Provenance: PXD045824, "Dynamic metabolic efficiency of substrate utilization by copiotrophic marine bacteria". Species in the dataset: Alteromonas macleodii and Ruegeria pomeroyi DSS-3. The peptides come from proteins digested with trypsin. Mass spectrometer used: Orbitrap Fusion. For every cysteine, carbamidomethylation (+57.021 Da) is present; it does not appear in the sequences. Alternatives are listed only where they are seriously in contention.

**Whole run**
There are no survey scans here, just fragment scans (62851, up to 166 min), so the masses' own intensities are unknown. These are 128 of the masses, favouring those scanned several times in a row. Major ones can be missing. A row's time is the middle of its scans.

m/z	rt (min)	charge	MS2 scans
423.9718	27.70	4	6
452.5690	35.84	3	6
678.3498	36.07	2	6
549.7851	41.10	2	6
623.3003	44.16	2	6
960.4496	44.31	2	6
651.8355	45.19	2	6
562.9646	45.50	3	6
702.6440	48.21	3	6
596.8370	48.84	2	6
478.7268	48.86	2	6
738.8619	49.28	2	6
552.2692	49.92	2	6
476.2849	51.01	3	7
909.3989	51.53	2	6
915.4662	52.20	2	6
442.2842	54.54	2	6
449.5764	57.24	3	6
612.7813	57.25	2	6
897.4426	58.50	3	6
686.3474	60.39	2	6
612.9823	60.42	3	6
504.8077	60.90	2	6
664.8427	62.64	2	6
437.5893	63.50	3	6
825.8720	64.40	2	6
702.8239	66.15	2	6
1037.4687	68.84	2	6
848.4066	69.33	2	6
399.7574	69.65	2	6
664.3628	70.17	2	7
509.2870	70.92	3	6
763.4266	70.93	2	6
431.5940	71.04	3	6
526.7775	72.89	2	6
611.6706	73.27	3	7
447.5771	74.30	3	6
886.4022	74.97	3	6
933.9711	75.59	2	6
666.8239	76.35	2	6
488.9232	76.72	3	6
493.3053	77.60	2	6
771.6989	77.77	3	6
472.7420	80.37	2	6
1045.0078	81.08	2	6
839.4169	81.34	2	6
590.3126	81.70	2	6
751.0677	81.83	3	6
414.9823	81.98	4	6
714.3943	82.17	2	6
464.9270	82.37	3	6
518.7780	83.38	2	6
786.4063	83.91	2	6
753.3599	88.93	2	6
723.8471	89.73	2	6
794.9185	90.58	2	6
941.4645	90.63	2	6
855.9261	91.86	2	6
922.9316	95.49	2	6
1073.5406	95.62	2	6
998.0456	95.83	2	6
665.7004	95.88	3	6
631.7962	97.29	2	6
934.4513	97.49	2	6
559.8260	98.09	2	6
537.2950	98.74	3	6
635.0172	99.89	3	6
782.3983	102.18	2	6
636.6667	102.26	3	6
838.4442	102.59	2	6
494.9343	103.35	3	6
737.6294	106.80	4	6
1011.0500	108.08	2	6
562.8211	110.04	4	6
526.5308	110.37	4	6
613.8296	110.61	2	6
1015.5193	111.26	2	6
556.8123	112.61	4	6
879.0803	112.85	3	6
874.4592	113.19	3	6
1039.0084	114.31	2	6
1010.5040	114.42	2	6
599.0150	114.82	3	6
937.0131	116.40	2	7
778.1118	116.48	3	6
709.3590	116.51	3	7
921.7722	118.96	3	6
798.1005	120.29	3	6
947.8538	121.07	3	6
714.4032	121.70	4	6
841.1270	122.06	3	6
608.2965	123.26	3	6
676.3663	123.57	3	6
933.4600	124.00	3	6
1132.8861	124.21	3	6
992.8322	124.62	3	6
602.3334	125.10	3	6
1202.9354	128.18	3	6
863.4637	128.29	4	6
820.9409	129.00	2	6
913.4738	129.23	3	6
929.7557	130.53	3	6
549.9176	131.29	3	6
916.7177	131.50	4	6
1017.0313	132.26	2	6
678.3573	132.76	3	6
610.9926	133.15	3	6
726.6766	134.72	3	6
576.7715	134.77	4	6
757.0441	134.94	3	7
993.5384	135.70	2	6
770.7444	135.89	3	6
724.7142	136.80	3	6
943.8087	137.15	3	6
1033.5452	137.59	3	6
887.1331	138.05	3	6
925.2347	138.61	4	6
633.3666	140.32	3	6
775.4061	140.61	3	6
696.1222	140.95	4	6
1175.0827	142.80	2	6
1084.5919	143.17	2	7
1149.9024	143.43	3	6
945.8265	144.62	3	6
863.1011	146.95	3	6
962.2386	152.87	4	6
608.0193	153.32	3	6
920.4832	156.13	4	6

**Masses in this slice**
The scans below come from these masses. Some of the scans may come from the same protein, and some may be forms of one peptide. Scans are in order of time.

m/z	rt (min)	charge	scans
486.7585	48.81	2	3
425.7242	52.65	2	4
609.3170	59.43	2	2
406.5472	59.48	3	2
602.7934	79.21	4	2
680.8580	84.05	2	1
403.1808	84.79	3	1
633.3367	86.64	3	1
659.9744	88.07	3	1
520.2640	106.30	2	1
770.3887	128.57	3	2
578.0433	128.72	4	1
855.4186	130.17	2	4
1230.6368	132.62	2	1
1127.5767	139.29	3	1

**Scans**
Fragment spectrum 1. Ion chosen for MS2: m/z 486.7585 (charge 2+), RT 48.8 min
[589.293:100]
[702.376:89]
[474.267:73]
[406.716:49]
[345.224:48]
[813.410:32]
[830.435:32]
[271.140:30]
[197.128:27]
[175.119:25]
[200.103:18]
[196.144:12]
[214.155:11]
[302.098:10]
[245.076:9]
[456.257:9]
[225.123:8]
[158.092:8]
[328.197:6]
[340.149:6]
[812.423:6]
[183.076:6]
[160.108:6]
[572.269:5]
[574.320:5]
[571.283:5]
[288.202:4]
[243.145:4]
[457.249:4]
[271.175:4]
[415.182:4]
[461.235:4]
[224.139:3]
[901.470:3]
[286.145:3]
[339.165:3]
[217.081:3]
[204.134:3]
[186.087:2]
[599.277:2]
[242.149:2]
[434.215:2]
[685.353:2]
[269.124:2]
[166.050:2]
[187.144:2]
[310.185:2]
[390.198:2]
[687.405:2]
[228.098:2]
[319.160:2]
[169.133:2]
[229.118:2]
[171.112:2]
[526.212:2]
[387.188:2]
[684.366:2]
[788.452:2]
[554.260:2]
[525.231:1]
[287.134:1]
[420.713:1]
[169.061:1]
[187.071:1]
Fragment annotation:
ion	m/z
y1 +R	175.119
y2 +L	288.202
y3 +G	345.224
y4 +E	474.267
y5 +D	589.293
y6 +I	702.376
y7 +Q	830.435
y8 +A	901.470
b3 +AAQ	271.140
y1-NH3	158.092
y2-NH3	271.175
y3-NH3	328.197
y4-H2O	456.257
y5-H2O	571.283
y5-NH3	572.269
y5-H2O++	286.145
y6-H2O	684.366
y6-NH3	685.353
y7-H2O	812.423
y7-NH3	813.410
y7-H2O++	406.716
a3	243.145
internal-EG-H2O	169.061
internal-GL	171.112
internal-EG	187.071
internal-AQ	200.103
internal-QI-CO	214.155
internal-DE-CO	217.081
internal-ID	229.118
internal-QI	242.149
internal-DE	245.076
internal-DEG	302.098
internal-IDEG	415.182
Assignment: AAQIDEGLR
Est. probability: 0.99
Alternative assignments: none found
From: Membrane protein, putative (SPO2963, Q5LP85)

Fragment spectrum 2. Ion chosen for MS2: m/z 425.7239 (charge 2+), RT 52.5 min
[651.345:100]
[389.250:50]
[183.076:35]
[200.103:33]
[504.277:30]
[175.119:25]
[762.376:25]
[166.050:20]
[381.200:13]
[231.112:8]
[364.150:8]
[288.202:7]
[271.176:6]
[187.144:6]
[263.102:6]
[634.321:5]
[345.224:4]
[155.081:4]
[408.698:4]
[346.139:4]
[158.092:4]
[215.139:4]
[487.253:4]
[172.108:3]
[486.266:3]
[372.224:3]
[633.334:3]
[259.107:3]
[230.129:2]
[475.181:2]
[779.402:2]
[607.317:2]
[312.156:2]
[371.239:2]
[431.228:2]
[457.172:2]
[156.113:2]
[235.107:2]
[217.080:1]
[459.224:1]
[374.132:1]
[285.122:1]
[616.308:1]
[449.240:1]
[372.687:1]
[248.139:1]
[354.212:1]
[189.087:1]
Fragment annotation:
ion	m/z
y1 +R	175.119
y2 +I	288.202
y3 +T	389.250
y4 +D	504.277
y5 +F	651.345
y6 +Q	779.402
b2 +AQ	200.103
y1-NH3	158.092
y2-NH3	271.176
y3-H2O	371.239
y3-NH3	372.224
y4-H2O	486.266
y4-NH3	487.253
y5-H2O	633.334
y5-NH3	634.321
y6-NH3	762.376
y6-H2O++	381.200
b2-NH3	183.076
a2	172.108
internal-TI-CO	187.144
internal-DT-CO	189.087
internal-TI	215.139
internal-DT	217.080
internal-FD-CO	235.107
internal-FD	263.102
internal-FDT-H2O	346.139
internal-FDT	364.150
Assignment: AQFDTIR
Est. probability: 0.99
Alternative assignments: none found
From: Membrane protein, putative (SPO2963, Q5LP85)

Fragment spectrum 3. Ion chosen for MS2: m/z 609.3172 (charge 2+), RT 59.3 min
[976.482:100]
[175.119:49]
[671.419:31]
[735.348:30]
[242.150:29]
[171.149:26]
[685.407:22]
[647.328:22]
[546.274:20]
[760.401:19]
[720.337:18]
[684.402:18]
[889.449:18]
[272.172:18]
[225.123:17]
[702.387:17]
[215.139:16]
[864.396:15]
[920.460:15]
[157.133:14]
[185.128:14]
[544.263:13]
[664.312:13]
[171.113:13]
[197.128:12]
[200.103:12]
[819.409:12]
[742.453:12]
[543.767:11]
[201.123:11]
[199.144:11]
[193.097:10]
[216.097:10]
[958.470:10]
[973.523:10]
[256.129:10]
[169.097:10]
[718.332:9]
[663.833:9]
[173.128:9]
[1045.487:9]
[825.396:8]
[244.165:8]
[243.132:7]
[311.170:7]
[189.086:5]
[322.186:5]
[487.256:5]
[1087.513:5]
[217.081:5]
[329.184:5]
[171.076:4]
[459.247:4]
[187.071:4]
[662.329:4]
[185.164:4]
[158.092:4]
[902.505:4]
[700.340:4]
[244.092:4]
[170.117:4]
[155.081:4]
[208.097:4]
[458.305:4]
Fragment annotation:
ion	m/z
y1 +R	175.119
y2 +F	322.186
y3 +H	459.247
y4 +S	546.274
y5 +T	647.328
y6 +L	760.401
y7 +E	889.449
y8 +S	976.482
b2 +IQ	242.150
b3 +S	329.184
y1-NH3	158.092
y8-H2O	958.470
y9-NH3	1087.513
y9-H2O++	543.767
y9-NH3++	544.263
b2-NH3	225.123
b3-H2O	311.170
Assignment: IQSELTSHFR
Est. probability: 0.99
Alternative assignments: none found
From: glutathione transferase (SPO1257, Q5LU03)

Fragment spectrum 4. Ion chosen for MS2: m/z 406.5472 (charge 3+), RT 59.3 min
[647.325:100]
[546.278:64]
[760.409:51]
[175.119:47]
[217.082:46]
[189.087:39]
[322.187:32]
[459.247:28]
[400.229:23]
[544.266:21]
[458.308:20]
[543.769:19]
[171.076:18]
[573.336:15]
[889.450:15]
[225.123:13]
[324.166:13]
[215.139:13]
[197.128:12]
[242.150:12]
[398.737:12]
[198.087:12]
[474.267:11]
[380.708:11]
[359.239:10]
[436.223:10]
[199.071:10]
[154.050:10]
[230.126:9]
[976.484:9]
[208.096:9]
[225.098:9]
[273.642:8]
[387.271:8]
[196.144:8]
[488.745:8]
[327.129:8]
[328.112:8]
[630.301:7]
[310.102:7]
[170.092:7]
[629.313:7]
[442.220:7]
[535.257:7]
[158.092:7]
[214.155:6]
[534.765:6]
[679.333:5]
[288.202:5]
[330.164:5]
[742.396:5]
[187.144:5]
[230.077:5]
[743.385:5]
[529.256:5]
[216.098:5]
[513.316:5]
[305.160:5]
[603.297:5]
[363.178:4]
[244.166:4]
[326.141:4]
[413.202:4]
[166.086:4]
Same neutral mass as scan 3, in a different charge state and at about the same time. Recurring here: that scan's y1, y2, y3, y4, y5, y6, y7 and y8.
Fragment annotation:
ion	m/z
y1 +R	175.119
y2 +F	322.187
y3 +H	459.247
y3++	230.126
y4 +S	546.278
y4++	273.642
y5 +T	647.325
y5++	324.166
y6 +L	760.409
y6++	380.708
y7 +E	889.450
y8 +S	976.484
y8++	488.745
b2 +IQ	242.150
y1-NH3	158.092
y2-NH3	305.160
y3-NH3	442.220
y4-NH3	529.256
y5-H2O	629.313
y5-NH3	630.301
y6-H2O	742.396
y6-NH3	743.385
y7-H2O++	436.223
y9-H2O++	543.769
y9-NH3++	544.266
b2-NH3	225.123
a2	214.155
internal-TS-H2O	171.076
internal-LT-CO	187.144
internal-TS	189.087
internal-LT-H2O	197.128
internal-QS-H2O	198.087
internal-SE-H2O	199.071
internal-LT	215.139
internal-QS	216.098
internal-SE	217.082
internal-SH	225.098
internal-SEL	330.164
Assignment: IQSELTSHFR
Est. probability: 0.99
Alternative assignments: none found
From: glutathione transferase (SPO1257, Q5LU03)

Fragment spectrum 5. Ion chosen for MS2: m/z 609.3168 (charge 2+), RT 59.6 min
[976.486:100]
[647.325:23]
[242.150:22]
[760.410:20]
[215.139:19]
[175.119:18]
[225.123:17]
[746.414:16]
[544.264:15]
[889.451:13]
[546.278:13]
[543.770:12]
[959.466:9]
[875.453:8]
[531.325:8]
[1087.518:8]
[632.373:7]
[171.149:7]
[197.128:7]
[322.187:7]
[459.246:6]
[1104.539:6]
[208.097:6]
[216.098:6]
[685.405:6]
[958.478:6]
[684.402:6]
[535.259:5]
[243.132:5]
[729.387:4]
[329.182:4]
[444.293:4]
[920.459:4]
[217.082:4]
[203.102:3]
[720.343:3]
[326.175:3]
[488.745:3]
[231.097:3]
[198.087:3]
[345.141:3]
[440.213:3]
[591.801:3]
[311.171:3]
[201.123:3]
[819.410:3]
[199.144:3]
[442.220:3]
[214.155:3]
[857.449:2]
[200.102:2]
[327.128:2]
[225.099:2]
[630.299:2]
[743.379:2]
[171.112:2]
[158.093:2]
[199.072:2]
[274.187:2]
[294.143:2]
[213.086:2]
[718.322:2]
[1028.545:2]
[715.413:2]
Same neutral mass as scan 4, in a different charge state and at about the same time. Recurring here: scan 4's y2, y3, y4, y5, y6, y7, y8 and y8++.
Fragment annotation:
ion	m/z
y1 +R	175.119
y2 +F	322.187
y3 +H	459.246
y4 +S	546.278
y5 +T	647.325
y6 +L	760.410
y7 +E	889.451
y8 +S	976.486
y8++	488.745
y9 +Q	1104.539
b2 +IQ	242.150
b3 +S	329.182
y1-NH3	158.093
y3-NH3	442.220
y5-NH3	630.299
y6-NH3	743.379
y8-H2O	958.478
y8-NH3	959.466
y9-NH3	1087.518
y9-H2O++	543.770
y9-NH3++	544.264
b2-NH3	225.123
b3-H2O	311.171
b4-H2O	440.213
a2	214.155
internal-LT-H2O	197.128
internal-QS-H2O	198.087
internal-SE-H2O	199.072
internal-LT	215.139
internal-QS	216.098
internal-SE	217.082
internal-SH	225.099
internal-EL	243.132
internal-QSE-H2O	327.128
internal-QSE	345.141
Assignment: IQSELTSHFR
Est. probability: 0.99
Alternative assignments: none found
From: glutathione transferase (SPO1257, Q5LU03)

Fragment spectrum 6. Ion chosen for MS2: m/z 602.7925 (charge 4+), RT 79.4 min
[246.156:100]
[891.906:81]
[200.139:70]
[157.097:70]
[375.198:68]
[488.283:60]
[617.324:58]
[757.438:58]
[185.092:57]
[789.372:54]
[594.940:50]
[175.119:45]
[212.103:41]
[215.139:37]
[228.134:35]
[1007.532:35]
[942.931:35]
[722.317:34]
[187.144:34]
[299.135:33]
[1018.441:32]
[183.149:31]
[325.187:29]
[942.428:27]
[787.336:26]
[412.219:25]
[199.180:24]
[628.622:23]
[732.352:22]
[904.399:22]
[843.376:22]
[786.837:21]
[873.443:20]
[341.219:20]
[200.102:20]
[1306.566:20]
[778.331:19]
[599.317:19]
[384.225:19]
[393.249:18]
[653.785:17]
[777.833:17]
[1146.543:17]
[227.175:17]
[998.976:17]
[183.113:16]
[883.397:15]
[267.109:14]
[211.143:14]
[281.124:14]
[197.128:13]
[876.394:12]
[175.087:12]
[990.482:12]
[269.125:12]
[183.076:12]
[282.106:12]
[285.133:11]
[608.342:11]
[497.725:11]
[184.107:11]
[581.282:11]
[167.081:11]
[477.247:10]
Fragment annotation:
ion	m/z
y1 +R	175.119
y2 +A	246.156
y3 +E	375.198
y4 +L	488.283
y5 +E	617.324
y6 +D	732.352
y7 +G	789.372
y8 +D	904.399
y9 +N	1018.441
y10 +K	1146.543
y11 +C	1306.566
y11++	653.785
y12++ +H	722.317
y13++ +E	786.837
y14++ +I	843.376
y15++ +P	891.906
y15+++	594.940
y16++ +T	942.428
y16+++	628.622
y17++ +L	998.976
b2 +SP	185.092
b3 +N	299.135
b4 +L	412.219
y5-H2O	599.317
y13-H2O++	777.833
y13-NH3++	778.331
y15-NH3++	883.397
b2-H2O	167.081
b3-H2O	281.124
b3-NH3	282.106
b6-H2O	608.342
a2	157.097
a4	384.225
internal-PI-CO	183.149
internal-PN-CO	184.107
internal-LT-CO	187.144
internal-LT-H2O	197.128
internal-LL-CO	199.180
internal-NL-CO	200.139
internal-PI	211.143
internal-PN	212.103
internal-LT	215.139
internal-LL	227.175
internal-NL	228.134
internal-EH	267.109
internal-PNL	325.187
internal-NLL	341.219
internal-PIEH	477.247
y13++ isotope	787.336
y16++ isotope	942.931
Assignment: SPNLLTPIEHCKNDGDELEAR
Est. probability: 0.99
Alternative assignments: none found
From: GDSL-like lipase/acylhydrolase, putative (SPO3303, Q5LNA9)

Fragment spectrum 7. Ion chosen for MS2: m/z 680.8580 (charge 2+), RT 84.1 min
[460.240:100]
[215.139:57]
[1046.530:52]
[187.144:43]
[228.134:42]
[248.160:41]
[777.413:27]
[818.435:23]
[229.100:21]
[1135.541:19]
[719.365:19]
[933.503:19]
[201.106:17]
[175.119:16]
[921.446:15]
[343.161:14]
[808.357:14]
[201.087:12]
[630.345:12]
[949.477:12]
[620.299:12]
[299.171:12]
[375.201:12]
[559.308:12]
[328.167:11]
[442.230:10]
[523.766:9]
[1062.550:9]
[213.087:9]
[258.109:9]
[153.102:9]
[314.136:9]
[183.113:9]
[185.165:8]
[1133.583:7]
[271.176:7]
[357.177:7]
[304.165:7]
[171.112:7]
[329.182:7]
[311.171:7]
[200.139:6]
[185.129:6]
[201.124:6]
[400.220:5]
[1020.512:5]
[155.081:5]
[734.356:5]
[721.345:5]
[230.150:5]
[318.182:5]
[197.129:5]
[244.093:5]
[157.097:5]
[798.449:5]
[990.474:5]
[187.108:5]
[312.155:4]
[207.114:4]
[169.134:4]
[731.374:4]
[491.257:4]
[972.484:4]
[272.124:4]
Fragment annotation:
ion	m/z
y2 +TK	248.160
y4 +PD	460.240
y5 +V	559.308
y6 +A	630.345
y7 +F	777.413
y9 +GV	933.503
y10 +E	1062.550
y11 +A	1133.583
b3 +AGV	228.134
b4 +A	299.171
b8	731.374
y2-H2O	230.150
y4-H2O	442.230
a3	200.139
a4	271.176
internal-AEG	258.109
internal-GVF	304.165
internal-VPD	312.155
internal-PDT	314.136
internal-VFA	318.182
internal-GVAE	357.177
internal-GVFA	375.201
Assignment: AGVAEGVFAVPDTK
Est. probability: 0.99
Alternative assignments: none found
From: Transcriptional regulator, TetR family (SPO1736, Q5LSN1)
Probably mixed in: VQDVLSQMTEGR/2 at m/z 681.83, with y1 175.119, b3 343.161, y7 808.357, y8 921.446, y9 1020.512, y10 1135.541

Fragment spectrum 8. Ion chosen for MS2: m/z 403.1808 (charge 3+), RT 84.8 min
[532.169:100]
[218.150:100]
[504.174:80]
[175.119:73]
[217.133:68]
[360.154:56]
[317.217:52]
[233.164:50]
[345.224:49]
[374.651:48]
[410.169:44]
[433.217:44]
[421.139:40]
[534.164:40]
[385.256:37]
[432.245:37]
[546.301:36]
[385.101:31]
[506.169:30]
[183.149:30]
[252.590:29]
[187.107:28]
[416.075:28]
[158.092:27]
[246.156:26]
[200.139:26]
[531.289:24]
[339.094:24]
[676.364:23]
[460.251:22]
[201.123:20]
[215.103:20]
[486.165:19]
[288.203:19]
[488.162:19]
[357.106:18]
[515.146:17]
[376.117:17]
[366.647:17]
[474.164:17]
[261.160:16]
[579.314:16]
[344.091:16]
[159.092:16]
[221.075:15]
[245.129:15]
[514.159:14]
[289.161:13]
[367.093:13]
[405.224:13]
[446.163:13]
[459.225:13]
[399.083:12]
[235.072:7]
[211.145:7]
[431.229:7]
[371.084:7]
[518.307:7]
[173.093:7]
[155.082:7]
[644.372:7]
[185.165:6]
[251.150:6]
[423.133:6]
Fragment annotation: none
Assignment: no peptide assigned

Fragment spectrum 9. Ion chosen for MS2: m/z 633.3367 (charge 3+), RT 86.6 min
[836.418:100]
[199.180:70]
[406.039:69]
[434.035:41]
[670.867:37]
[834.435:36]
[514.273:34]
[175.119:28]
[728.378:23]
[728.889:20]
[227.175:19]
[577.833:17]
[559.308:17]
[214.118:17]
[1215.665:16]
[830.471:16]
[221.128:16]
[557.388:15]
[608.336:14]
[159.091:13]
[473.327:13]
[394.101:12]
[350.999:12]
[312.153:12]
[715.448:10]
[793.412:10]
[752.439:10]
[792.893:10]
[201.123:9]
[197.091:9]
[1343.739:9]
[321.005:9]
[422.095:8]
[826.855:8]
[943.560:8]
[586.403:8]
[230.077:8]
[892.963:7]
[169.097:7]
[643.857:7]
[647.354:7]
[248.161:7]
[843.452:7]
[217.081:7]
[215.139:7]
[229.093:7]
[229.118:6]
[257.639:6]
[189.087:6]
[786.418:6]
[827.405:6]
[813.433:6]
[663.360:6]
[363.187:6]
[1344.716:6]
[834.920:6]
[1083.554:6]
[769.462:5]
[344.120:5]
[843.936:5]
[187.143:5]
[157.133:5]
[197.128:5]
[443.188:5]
Fragment annotation:
ion	m/z
y1 +R	175.119
y4 +LIR	557.388
y6 +PD	769.462
y10++	577.833
y12++ +GE	670.867
y13++ +D	728.378
y14++ +E	792.893
y15++ +S	836.418
y16++ +I	892.963
b2 +LI	227.175
y6-NH3	752.439
y15-H2O++	827.405
a2	199.180
Assignment: LISEDGESGQIPDLIRR
Est. probability: 0.99
Alternative assignments: none found
From: GDSL-like lipase/acylhydrolase, putative (SPO3303, Q5LNA9)
Probably mixed in: VNNDLGAGGGTLDEIGRLK/3 at m/z 633.67, with b2 214.118, b4 443.188, y5 586.403, y6 715.448, y7 830.471, y8 943.560, y12 1215.665

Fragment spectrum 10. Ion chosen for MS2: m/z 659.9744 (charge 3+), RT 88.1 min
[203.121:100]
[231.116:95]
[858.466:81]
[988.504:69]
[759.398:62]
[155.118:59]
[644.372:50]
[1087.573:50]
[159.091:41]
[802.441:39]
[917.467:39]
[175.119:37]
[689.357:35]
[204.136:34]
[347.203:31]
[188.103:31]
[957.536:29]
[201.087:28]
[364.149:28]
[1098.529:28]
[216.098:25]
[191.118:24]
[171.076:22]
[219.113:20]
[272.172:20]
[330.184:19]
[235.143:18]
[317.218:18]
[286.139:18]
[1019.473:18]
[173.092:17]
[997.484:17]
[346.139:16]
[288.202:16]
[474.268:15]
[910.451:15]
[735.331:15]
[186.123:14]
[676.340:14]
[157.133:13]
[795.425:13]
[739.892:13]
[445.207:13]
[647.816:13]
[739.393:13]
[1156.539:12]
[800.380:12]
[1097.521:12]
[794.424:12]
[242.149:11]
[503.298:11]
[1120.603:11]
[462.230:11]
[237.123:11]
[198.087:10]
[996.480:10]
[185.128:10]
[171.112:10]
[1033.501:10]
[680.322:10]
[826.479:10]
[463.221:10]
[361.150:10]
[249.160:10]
Fragment annotation:
ion	m/z
y2 +GK	204.136
y3 +L	317.218
y4 +W	503.298
y9	1019.473
y10 +H	1156.539
y14++	800.380
b2 +NT	216.098
y2-H2O	186.123
y13-NH3++	735.331
b2-H2O	198.087
b3-H2O	361.150
a2	188.103
imm(W)	159.091
Assignment: NTYLQMAHSGDQEWLGK
Est. probability: 0.90
Alternative assignments: none found
From: Membrane protein, putative (SPO2963, Q5LP85)

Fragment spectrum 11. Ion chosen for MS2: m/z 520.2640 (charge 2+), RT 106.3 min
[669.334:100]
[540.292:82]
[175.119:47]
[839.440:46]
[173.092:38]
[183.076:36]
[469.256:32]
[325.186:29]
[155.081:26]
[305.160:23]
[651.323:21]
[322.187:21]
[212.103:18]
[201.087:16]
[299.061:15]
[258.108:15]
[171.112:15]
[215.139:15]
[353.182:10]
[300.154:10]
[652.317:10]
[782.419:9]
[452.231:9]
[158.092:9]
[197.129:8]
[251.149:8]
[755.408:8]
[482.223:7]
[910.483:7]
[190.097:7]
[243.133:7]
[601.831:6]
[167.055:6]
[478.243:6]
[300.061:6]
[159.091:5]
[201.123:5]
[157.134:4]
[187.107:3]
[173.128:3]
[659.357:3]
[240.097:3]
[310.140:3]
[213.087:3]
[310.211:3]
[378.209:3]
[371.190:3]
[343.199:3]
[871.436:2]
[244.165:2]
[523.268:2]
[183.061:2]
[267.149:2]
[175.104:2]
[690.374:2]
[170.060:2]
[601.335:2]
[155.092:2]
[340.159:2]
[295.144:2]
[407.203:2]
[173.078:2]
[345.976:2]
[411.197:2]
Fragment annotation:
ion	m/z
y1 +R	175.119
y2 +F	322.187
y3 +F	469.256
y4 +A	540.292
y5 +E	669.334
y6 +L	782.419
y7 +G	839.440
y8 +A	910.483
b2 +EA	201.087
b3 +G	258.108
b4 +L	371.190
y1-NH3	158.092
y2-NH3	305.160
y3-NH3	452.231
y4-NH3	523.268
y5-H2O	651.323
b2-H2O	183.076
b3-H2O	240.097
b4-H2O	353.182
b5-H2O	482.223
a2	173.092
a4	343.199
internal-GL	171.112
internal-LE-CO	215.139
internal-LE	243.133
internal-FF-CO	267.149
internal-FF	295.144
internal-GLE	300.154
Assignment: EAGLEAFFR
Est. probability: 0.99
Alternative assignments: none found
From: Aminotransferase family protein (SPO1468, Q5LTE6)

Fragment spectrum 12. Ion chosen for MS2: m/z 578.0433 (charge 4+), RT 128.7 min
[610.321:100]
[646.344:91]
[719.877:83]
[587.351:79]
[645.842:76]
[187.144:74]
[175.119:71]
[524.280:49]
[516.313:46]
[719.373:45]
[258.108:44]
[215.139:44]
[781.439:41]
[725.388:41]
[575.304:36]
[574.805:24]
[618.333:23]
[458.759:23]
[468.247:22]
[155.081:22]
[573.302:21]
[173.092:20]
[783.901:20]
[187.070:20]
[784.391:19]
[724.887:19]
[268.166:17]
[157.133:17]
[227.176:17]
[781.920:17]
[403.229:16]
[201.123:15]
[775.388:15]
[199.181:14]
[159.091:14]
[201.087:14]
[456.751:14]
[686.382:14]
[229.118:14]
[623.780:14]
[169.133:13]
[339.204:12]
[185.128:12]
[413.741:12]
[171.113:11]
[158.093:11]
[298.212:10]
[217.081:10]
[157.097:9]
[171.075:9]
Fragment annotation:
ion	m/z
y1 +R	175.119
y5	618.333
y8++ +AAR	458.759
y9++ +M	524.280
y10++ +T	574.805
y11++ +A	610.321
y12++ +A	645.842
y13++ +F	719.373
y14++ +E	783.901
b3 +AGE	258.108
y1-NH3	158.093
y14-NH3++	775.388
internal-PGL	268.166
internal-PGLA	339.204
internal-PGLAE	468.247
y12++ isotope	646.344
Assignment: AGEFPGLAEFAATMAARPAFQR
Est. probability: 0.90
Alternative assignments: none found
From: glutathione transferase (SPO1257, Q5LU03)

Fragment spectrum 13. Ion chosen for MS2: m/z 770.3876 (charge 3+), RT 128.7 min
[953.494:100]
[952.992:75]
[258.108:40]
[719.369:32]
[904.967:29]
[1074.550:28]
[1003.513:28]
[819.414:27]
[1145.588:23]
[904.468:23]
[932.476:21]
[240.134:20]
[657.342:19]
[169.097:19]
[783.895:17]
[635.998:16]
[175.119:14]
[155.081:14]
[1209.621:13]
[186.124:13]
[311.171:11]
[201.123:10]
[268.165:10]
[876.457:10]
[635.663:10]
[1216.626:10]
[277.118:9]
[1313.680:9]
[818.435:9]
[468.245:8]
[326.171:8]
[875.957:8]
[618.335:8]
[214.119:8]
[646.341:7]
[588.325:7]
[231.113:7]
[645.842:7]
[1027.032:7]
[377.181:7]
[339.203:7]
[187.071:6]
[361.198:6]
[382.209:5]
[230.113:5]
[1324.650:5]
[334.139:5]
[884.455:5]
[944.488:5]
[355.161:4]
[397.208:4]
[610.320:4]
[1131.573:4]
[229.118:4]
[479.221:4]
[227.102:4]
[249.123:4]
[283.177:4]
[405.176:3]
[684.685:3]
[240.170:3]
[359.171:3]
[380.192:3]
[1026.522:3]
The same neutral mass as scan 12, at another charge and at about the same time. The peaks in common include that scan's b3, y1, y5, y11++, y12++, y13++ and y14++.
Fragment annotation:
ion	m/z
y1 +R	175.119
y5	618.335
y11++	610.320
y12++ +A	645.842
y13++ +F	719.369
y14++ +E	783.895
y15++ +A	819.414
y16++ +L	875.957
y17++ +G	904.468
y18++ +P	952.992
y19++ +F	1026.522
y19+++	684.685
b3 +AGE	258.108
b4 +F	405.176
y10-NH3	1131.573
y18-NH3++	944.488
a3	230.113
a4	377.181
internal-PGL	268.165
internal-GEF	334.139
internal-PGLA	339.203
internal-PGLAE	468.245
y12++ isotope	646.341
y16++ isotope	876.457
y17++ isotope	904.967
y18++ isotope	953.494
y19++ isotope	1027.032
Assignment: AGEFPGLAEFAATMAARPAFQR
Est. probability: 0.99
Alternative assignments: none found
From: glutathione transferase (SPO1257, Q5LU03)

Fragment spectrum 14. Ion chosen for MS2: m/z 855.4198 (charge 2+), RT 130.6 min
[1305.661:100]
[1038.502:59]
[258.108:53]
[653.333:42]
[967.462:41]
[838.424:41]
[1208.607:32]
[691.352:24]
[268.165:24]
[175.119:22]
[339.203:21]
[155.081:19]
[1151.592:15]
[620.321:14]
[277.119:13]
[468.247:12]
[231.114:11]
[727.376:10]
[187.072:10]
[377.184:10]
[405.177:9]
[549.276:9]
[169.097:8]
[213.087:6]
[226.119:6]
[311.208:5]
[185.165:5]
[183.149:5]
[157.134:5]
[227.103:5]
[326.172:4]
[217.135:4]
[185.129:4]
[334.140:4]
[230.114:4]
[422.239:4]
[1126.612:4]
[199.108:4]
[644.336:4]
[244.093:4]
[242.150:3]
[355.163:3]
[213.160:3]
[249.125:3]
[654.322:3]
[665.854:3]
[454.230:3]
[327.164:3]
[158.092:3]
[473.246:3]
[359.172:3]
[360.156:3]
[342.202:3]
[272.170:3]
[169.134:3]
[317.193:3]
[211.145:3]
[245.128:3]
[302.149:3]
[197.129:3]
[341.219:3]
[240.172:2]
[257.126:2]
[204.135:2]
Compared with scan 13, the neutral mass is about 599.32 Da lighter. Recurring here: that scan's b3, b4 and y1. Moved by the same mass, divided by the ion's charge: scan 13's y18++ to 653.333 (y13++ here).
Fragment annotation:
ion	m/z
y1 +R	175.119
y3 +AA	317.193
y5 +TM	549.276
y6 +A	620.321
y7 +A	691.352
y8 +F	838.424
y9 +E	967.462
y10 +A	1038.502
y11 +L	1151.592
y12 +G	1208.607
y13 +P	1305.661
y13++	653.333
b3 +AGE	258.108
b4 +F	405.177
y1-NH3	158.092
b7-H2O	654.322
a3	230.114
a4	377.184
internal-PG	155.081
internal-LA-CO	157.134
internal-LA	185.129
internal-GE	187.072
internal-FP-CO	217.135
internal-GLA	242.150
internal-FP	245.128
internal-EF-CO	249.125
internal-PGL	268.165
internal-EF	277.119
internal-FPG	302.149
internal-GEF	334.140
internal-PGLA	339.203
internal-PGLAE	468.247
Assignment: AGEFPGLAEFAATMAAR
Est. probability: 0.99
Alternative assignments: none found
From: glutathione transferase (SPO1257, Q5LU03)

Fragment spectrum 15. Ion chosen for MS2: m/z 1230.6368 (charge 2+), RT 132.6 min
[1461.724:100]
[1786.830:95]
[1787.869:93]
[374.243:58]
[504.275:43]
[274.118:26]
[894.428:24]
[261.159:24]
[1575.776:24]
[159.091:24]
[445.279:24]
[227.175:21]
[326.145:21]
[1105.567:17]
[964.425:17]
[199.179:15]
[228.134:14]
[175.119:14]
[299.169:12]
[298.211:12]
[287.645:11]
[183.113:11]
Fragment annotation:
ion	m/z
y1 +R	175.119
y4 +ELS	504.275
y9	1105.567
y13	1461.724
y14 +N	1575.776
y16 +PN[+0.9840]	1787.869
y16++	894.428
b2 +LL	227.175
b3 +F	374.243
a2	199.179
internal-LF	261.159
internal-LAN	299.169
internal-LFLA	445.279
Assignment: LLFLANPN[+0.9840]NPTGTMLEIDELSR as its M+1 isotope
Est. probability: 0.75
Alternative assignments: LLFLANPNN[+0.9840]PTGTMLEIDELSR as its M+1 isotope (confidence 0.10); LLFLANPNNPTGTMLEIDELSR as its M+2 isotope (confidence 0.05)
From: Aminotransferase family protein (SPO1468, Q5LTE6)

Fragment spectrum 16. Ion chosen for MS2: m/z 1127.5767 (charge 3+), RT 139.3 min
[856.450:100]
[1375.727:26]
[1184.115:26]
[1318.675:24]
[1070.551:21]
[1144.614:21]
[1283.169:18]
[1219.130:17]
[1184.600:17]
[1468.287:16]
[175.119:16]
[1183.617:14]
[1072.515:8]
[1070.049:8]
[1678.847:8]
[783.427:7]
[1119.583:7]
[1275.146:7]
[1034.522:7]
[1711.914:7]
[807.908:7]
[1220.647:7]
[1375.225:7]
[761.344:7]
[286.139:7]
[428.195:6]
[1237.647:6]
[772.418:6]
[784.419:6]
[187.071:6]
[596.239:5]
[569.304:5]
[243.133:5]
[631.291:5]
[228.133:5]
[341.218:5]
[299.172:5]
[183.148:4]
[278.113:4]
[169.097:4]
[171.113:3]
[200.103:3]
Fragment annotation:
ion	m/z
y1 +R	175.119
y13++	772.418
y15 +PA	1711.914
y15++	856.450
y19++	1034.522
y20++ +A	1070.049
y21++ +V	1119.583
y23++ +GA	1183.617
y24++ +A	1219.130
y25++ +Q	1283.169
y26++ +A	1318.675
y27++ +L	1375.225
b7	631.291
b5-H2O	428.195
internal-PA	169.097
internal-AV	171.113
internal-AD	187.071
internal-AQ	200.103
internal-GAV	228.133
internal-EI	243.133
internal-NAL	299.172
internal-VAGL	341.218
y20++ isotope	1070.551
y23++ isotope	1184.115
y27++ isotope	1375.727
Assignment: GMGTVNALAQAGAVAGLADPAAIQERVDEIVSER as its M+1 isotope
Est. probability: 0.80
Alternative assignments: GMGTVN[+0.9840]ALAQAGAVAGLADPAAIQERVDEIVSER (confidence 0.10)
From: Aminotransferase family protein (SPO1468, Q5LTE6)

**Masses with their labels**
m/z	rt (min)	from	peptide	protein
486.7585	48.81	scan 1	AAQIDEGLR	Membrane protein, putative (Q5LP85)
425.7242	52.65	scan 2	AQFDTIR	Membrane protein, putative (Q5LP85)
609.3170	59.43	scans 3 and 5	IQSELTSHFR	glutathione transferase (Q5LU03)
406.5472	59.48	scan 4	IQSELTSHFR	glutathione transferase (Q5LU03)
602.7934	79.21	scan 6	SPNLLTPIEHCKNDGDELEAR	GDSL-like lipase/acylhydrolase, putative (Q5LNA9)
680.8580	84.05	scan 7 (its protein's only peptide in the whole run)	AGVAEGVFAVPDTK	Transcriptional regulator, TetR family (Q5LSN1) (rests on one peptide)
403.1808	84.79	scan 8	unknown	-
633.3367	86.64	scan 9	LISEDGESGQIPDLIRR	GDSL-like lipase/acylhydrolase, putative (Q5LNA9)
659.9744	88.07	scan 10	NTYLQMAHSGDQEWLGK	Membrane protein, putative (Q5LP85)
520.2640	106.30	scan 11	EAGLEAFFR	Aminotransferase family protein (Q5LTE6)
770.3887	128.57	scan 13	AGEFPGLAEFAATMAARPAFQR	glutathione transferase (Q5LU03)
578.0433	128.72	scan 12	AGEFPGLAEFAATMAARPAFQR	glutathione transferase (Q5LU03)
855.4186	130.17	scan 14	AGEFPGLAEFAATMAAR	glutathione transferase (Q5LU03)
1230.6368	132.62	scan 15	LLFLANPN[+0.9840]NPTGTMLEIDELSR as its M+1 isotope (uncertain)	Aminotransferase family protein (Q5LTE6)
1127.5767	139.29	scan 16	GMGTVNALAQAGAVAGLADPAAIQERVDEIVSER as its M+1 isotope (uncertain)	Aminotransferase family protein (Q5LTE6)

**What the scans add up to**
- Scans 1, 2 and 10: 3 peptides of Membrane protein, putative (SPO2963, Q5LP85). These scans cover residues 13-19, 26-34 and 225-241 of its 269 residues.
- Scans 3, 4, 5, 12, 13 and 14: 3 peptides of glutathione transferase (SPO1257, Q5LU03). These scans cover residues 128-137 and 174-195 of its 203 residues.
- Scans 6 and 9: 2 peptides of GDSL-like lipase/acylhydrolase, putative (SPO3303, Q5LNA9). These scans cover residues 121-137 and 153-173 of its 231 residues.
- Scans 11, 15 and 16: 3 peptides of Aminotransferase family protein (SPO1468, Q5LTE6). These scans cover residues 149-170, 244-277 and 331-339 of its 362 residues.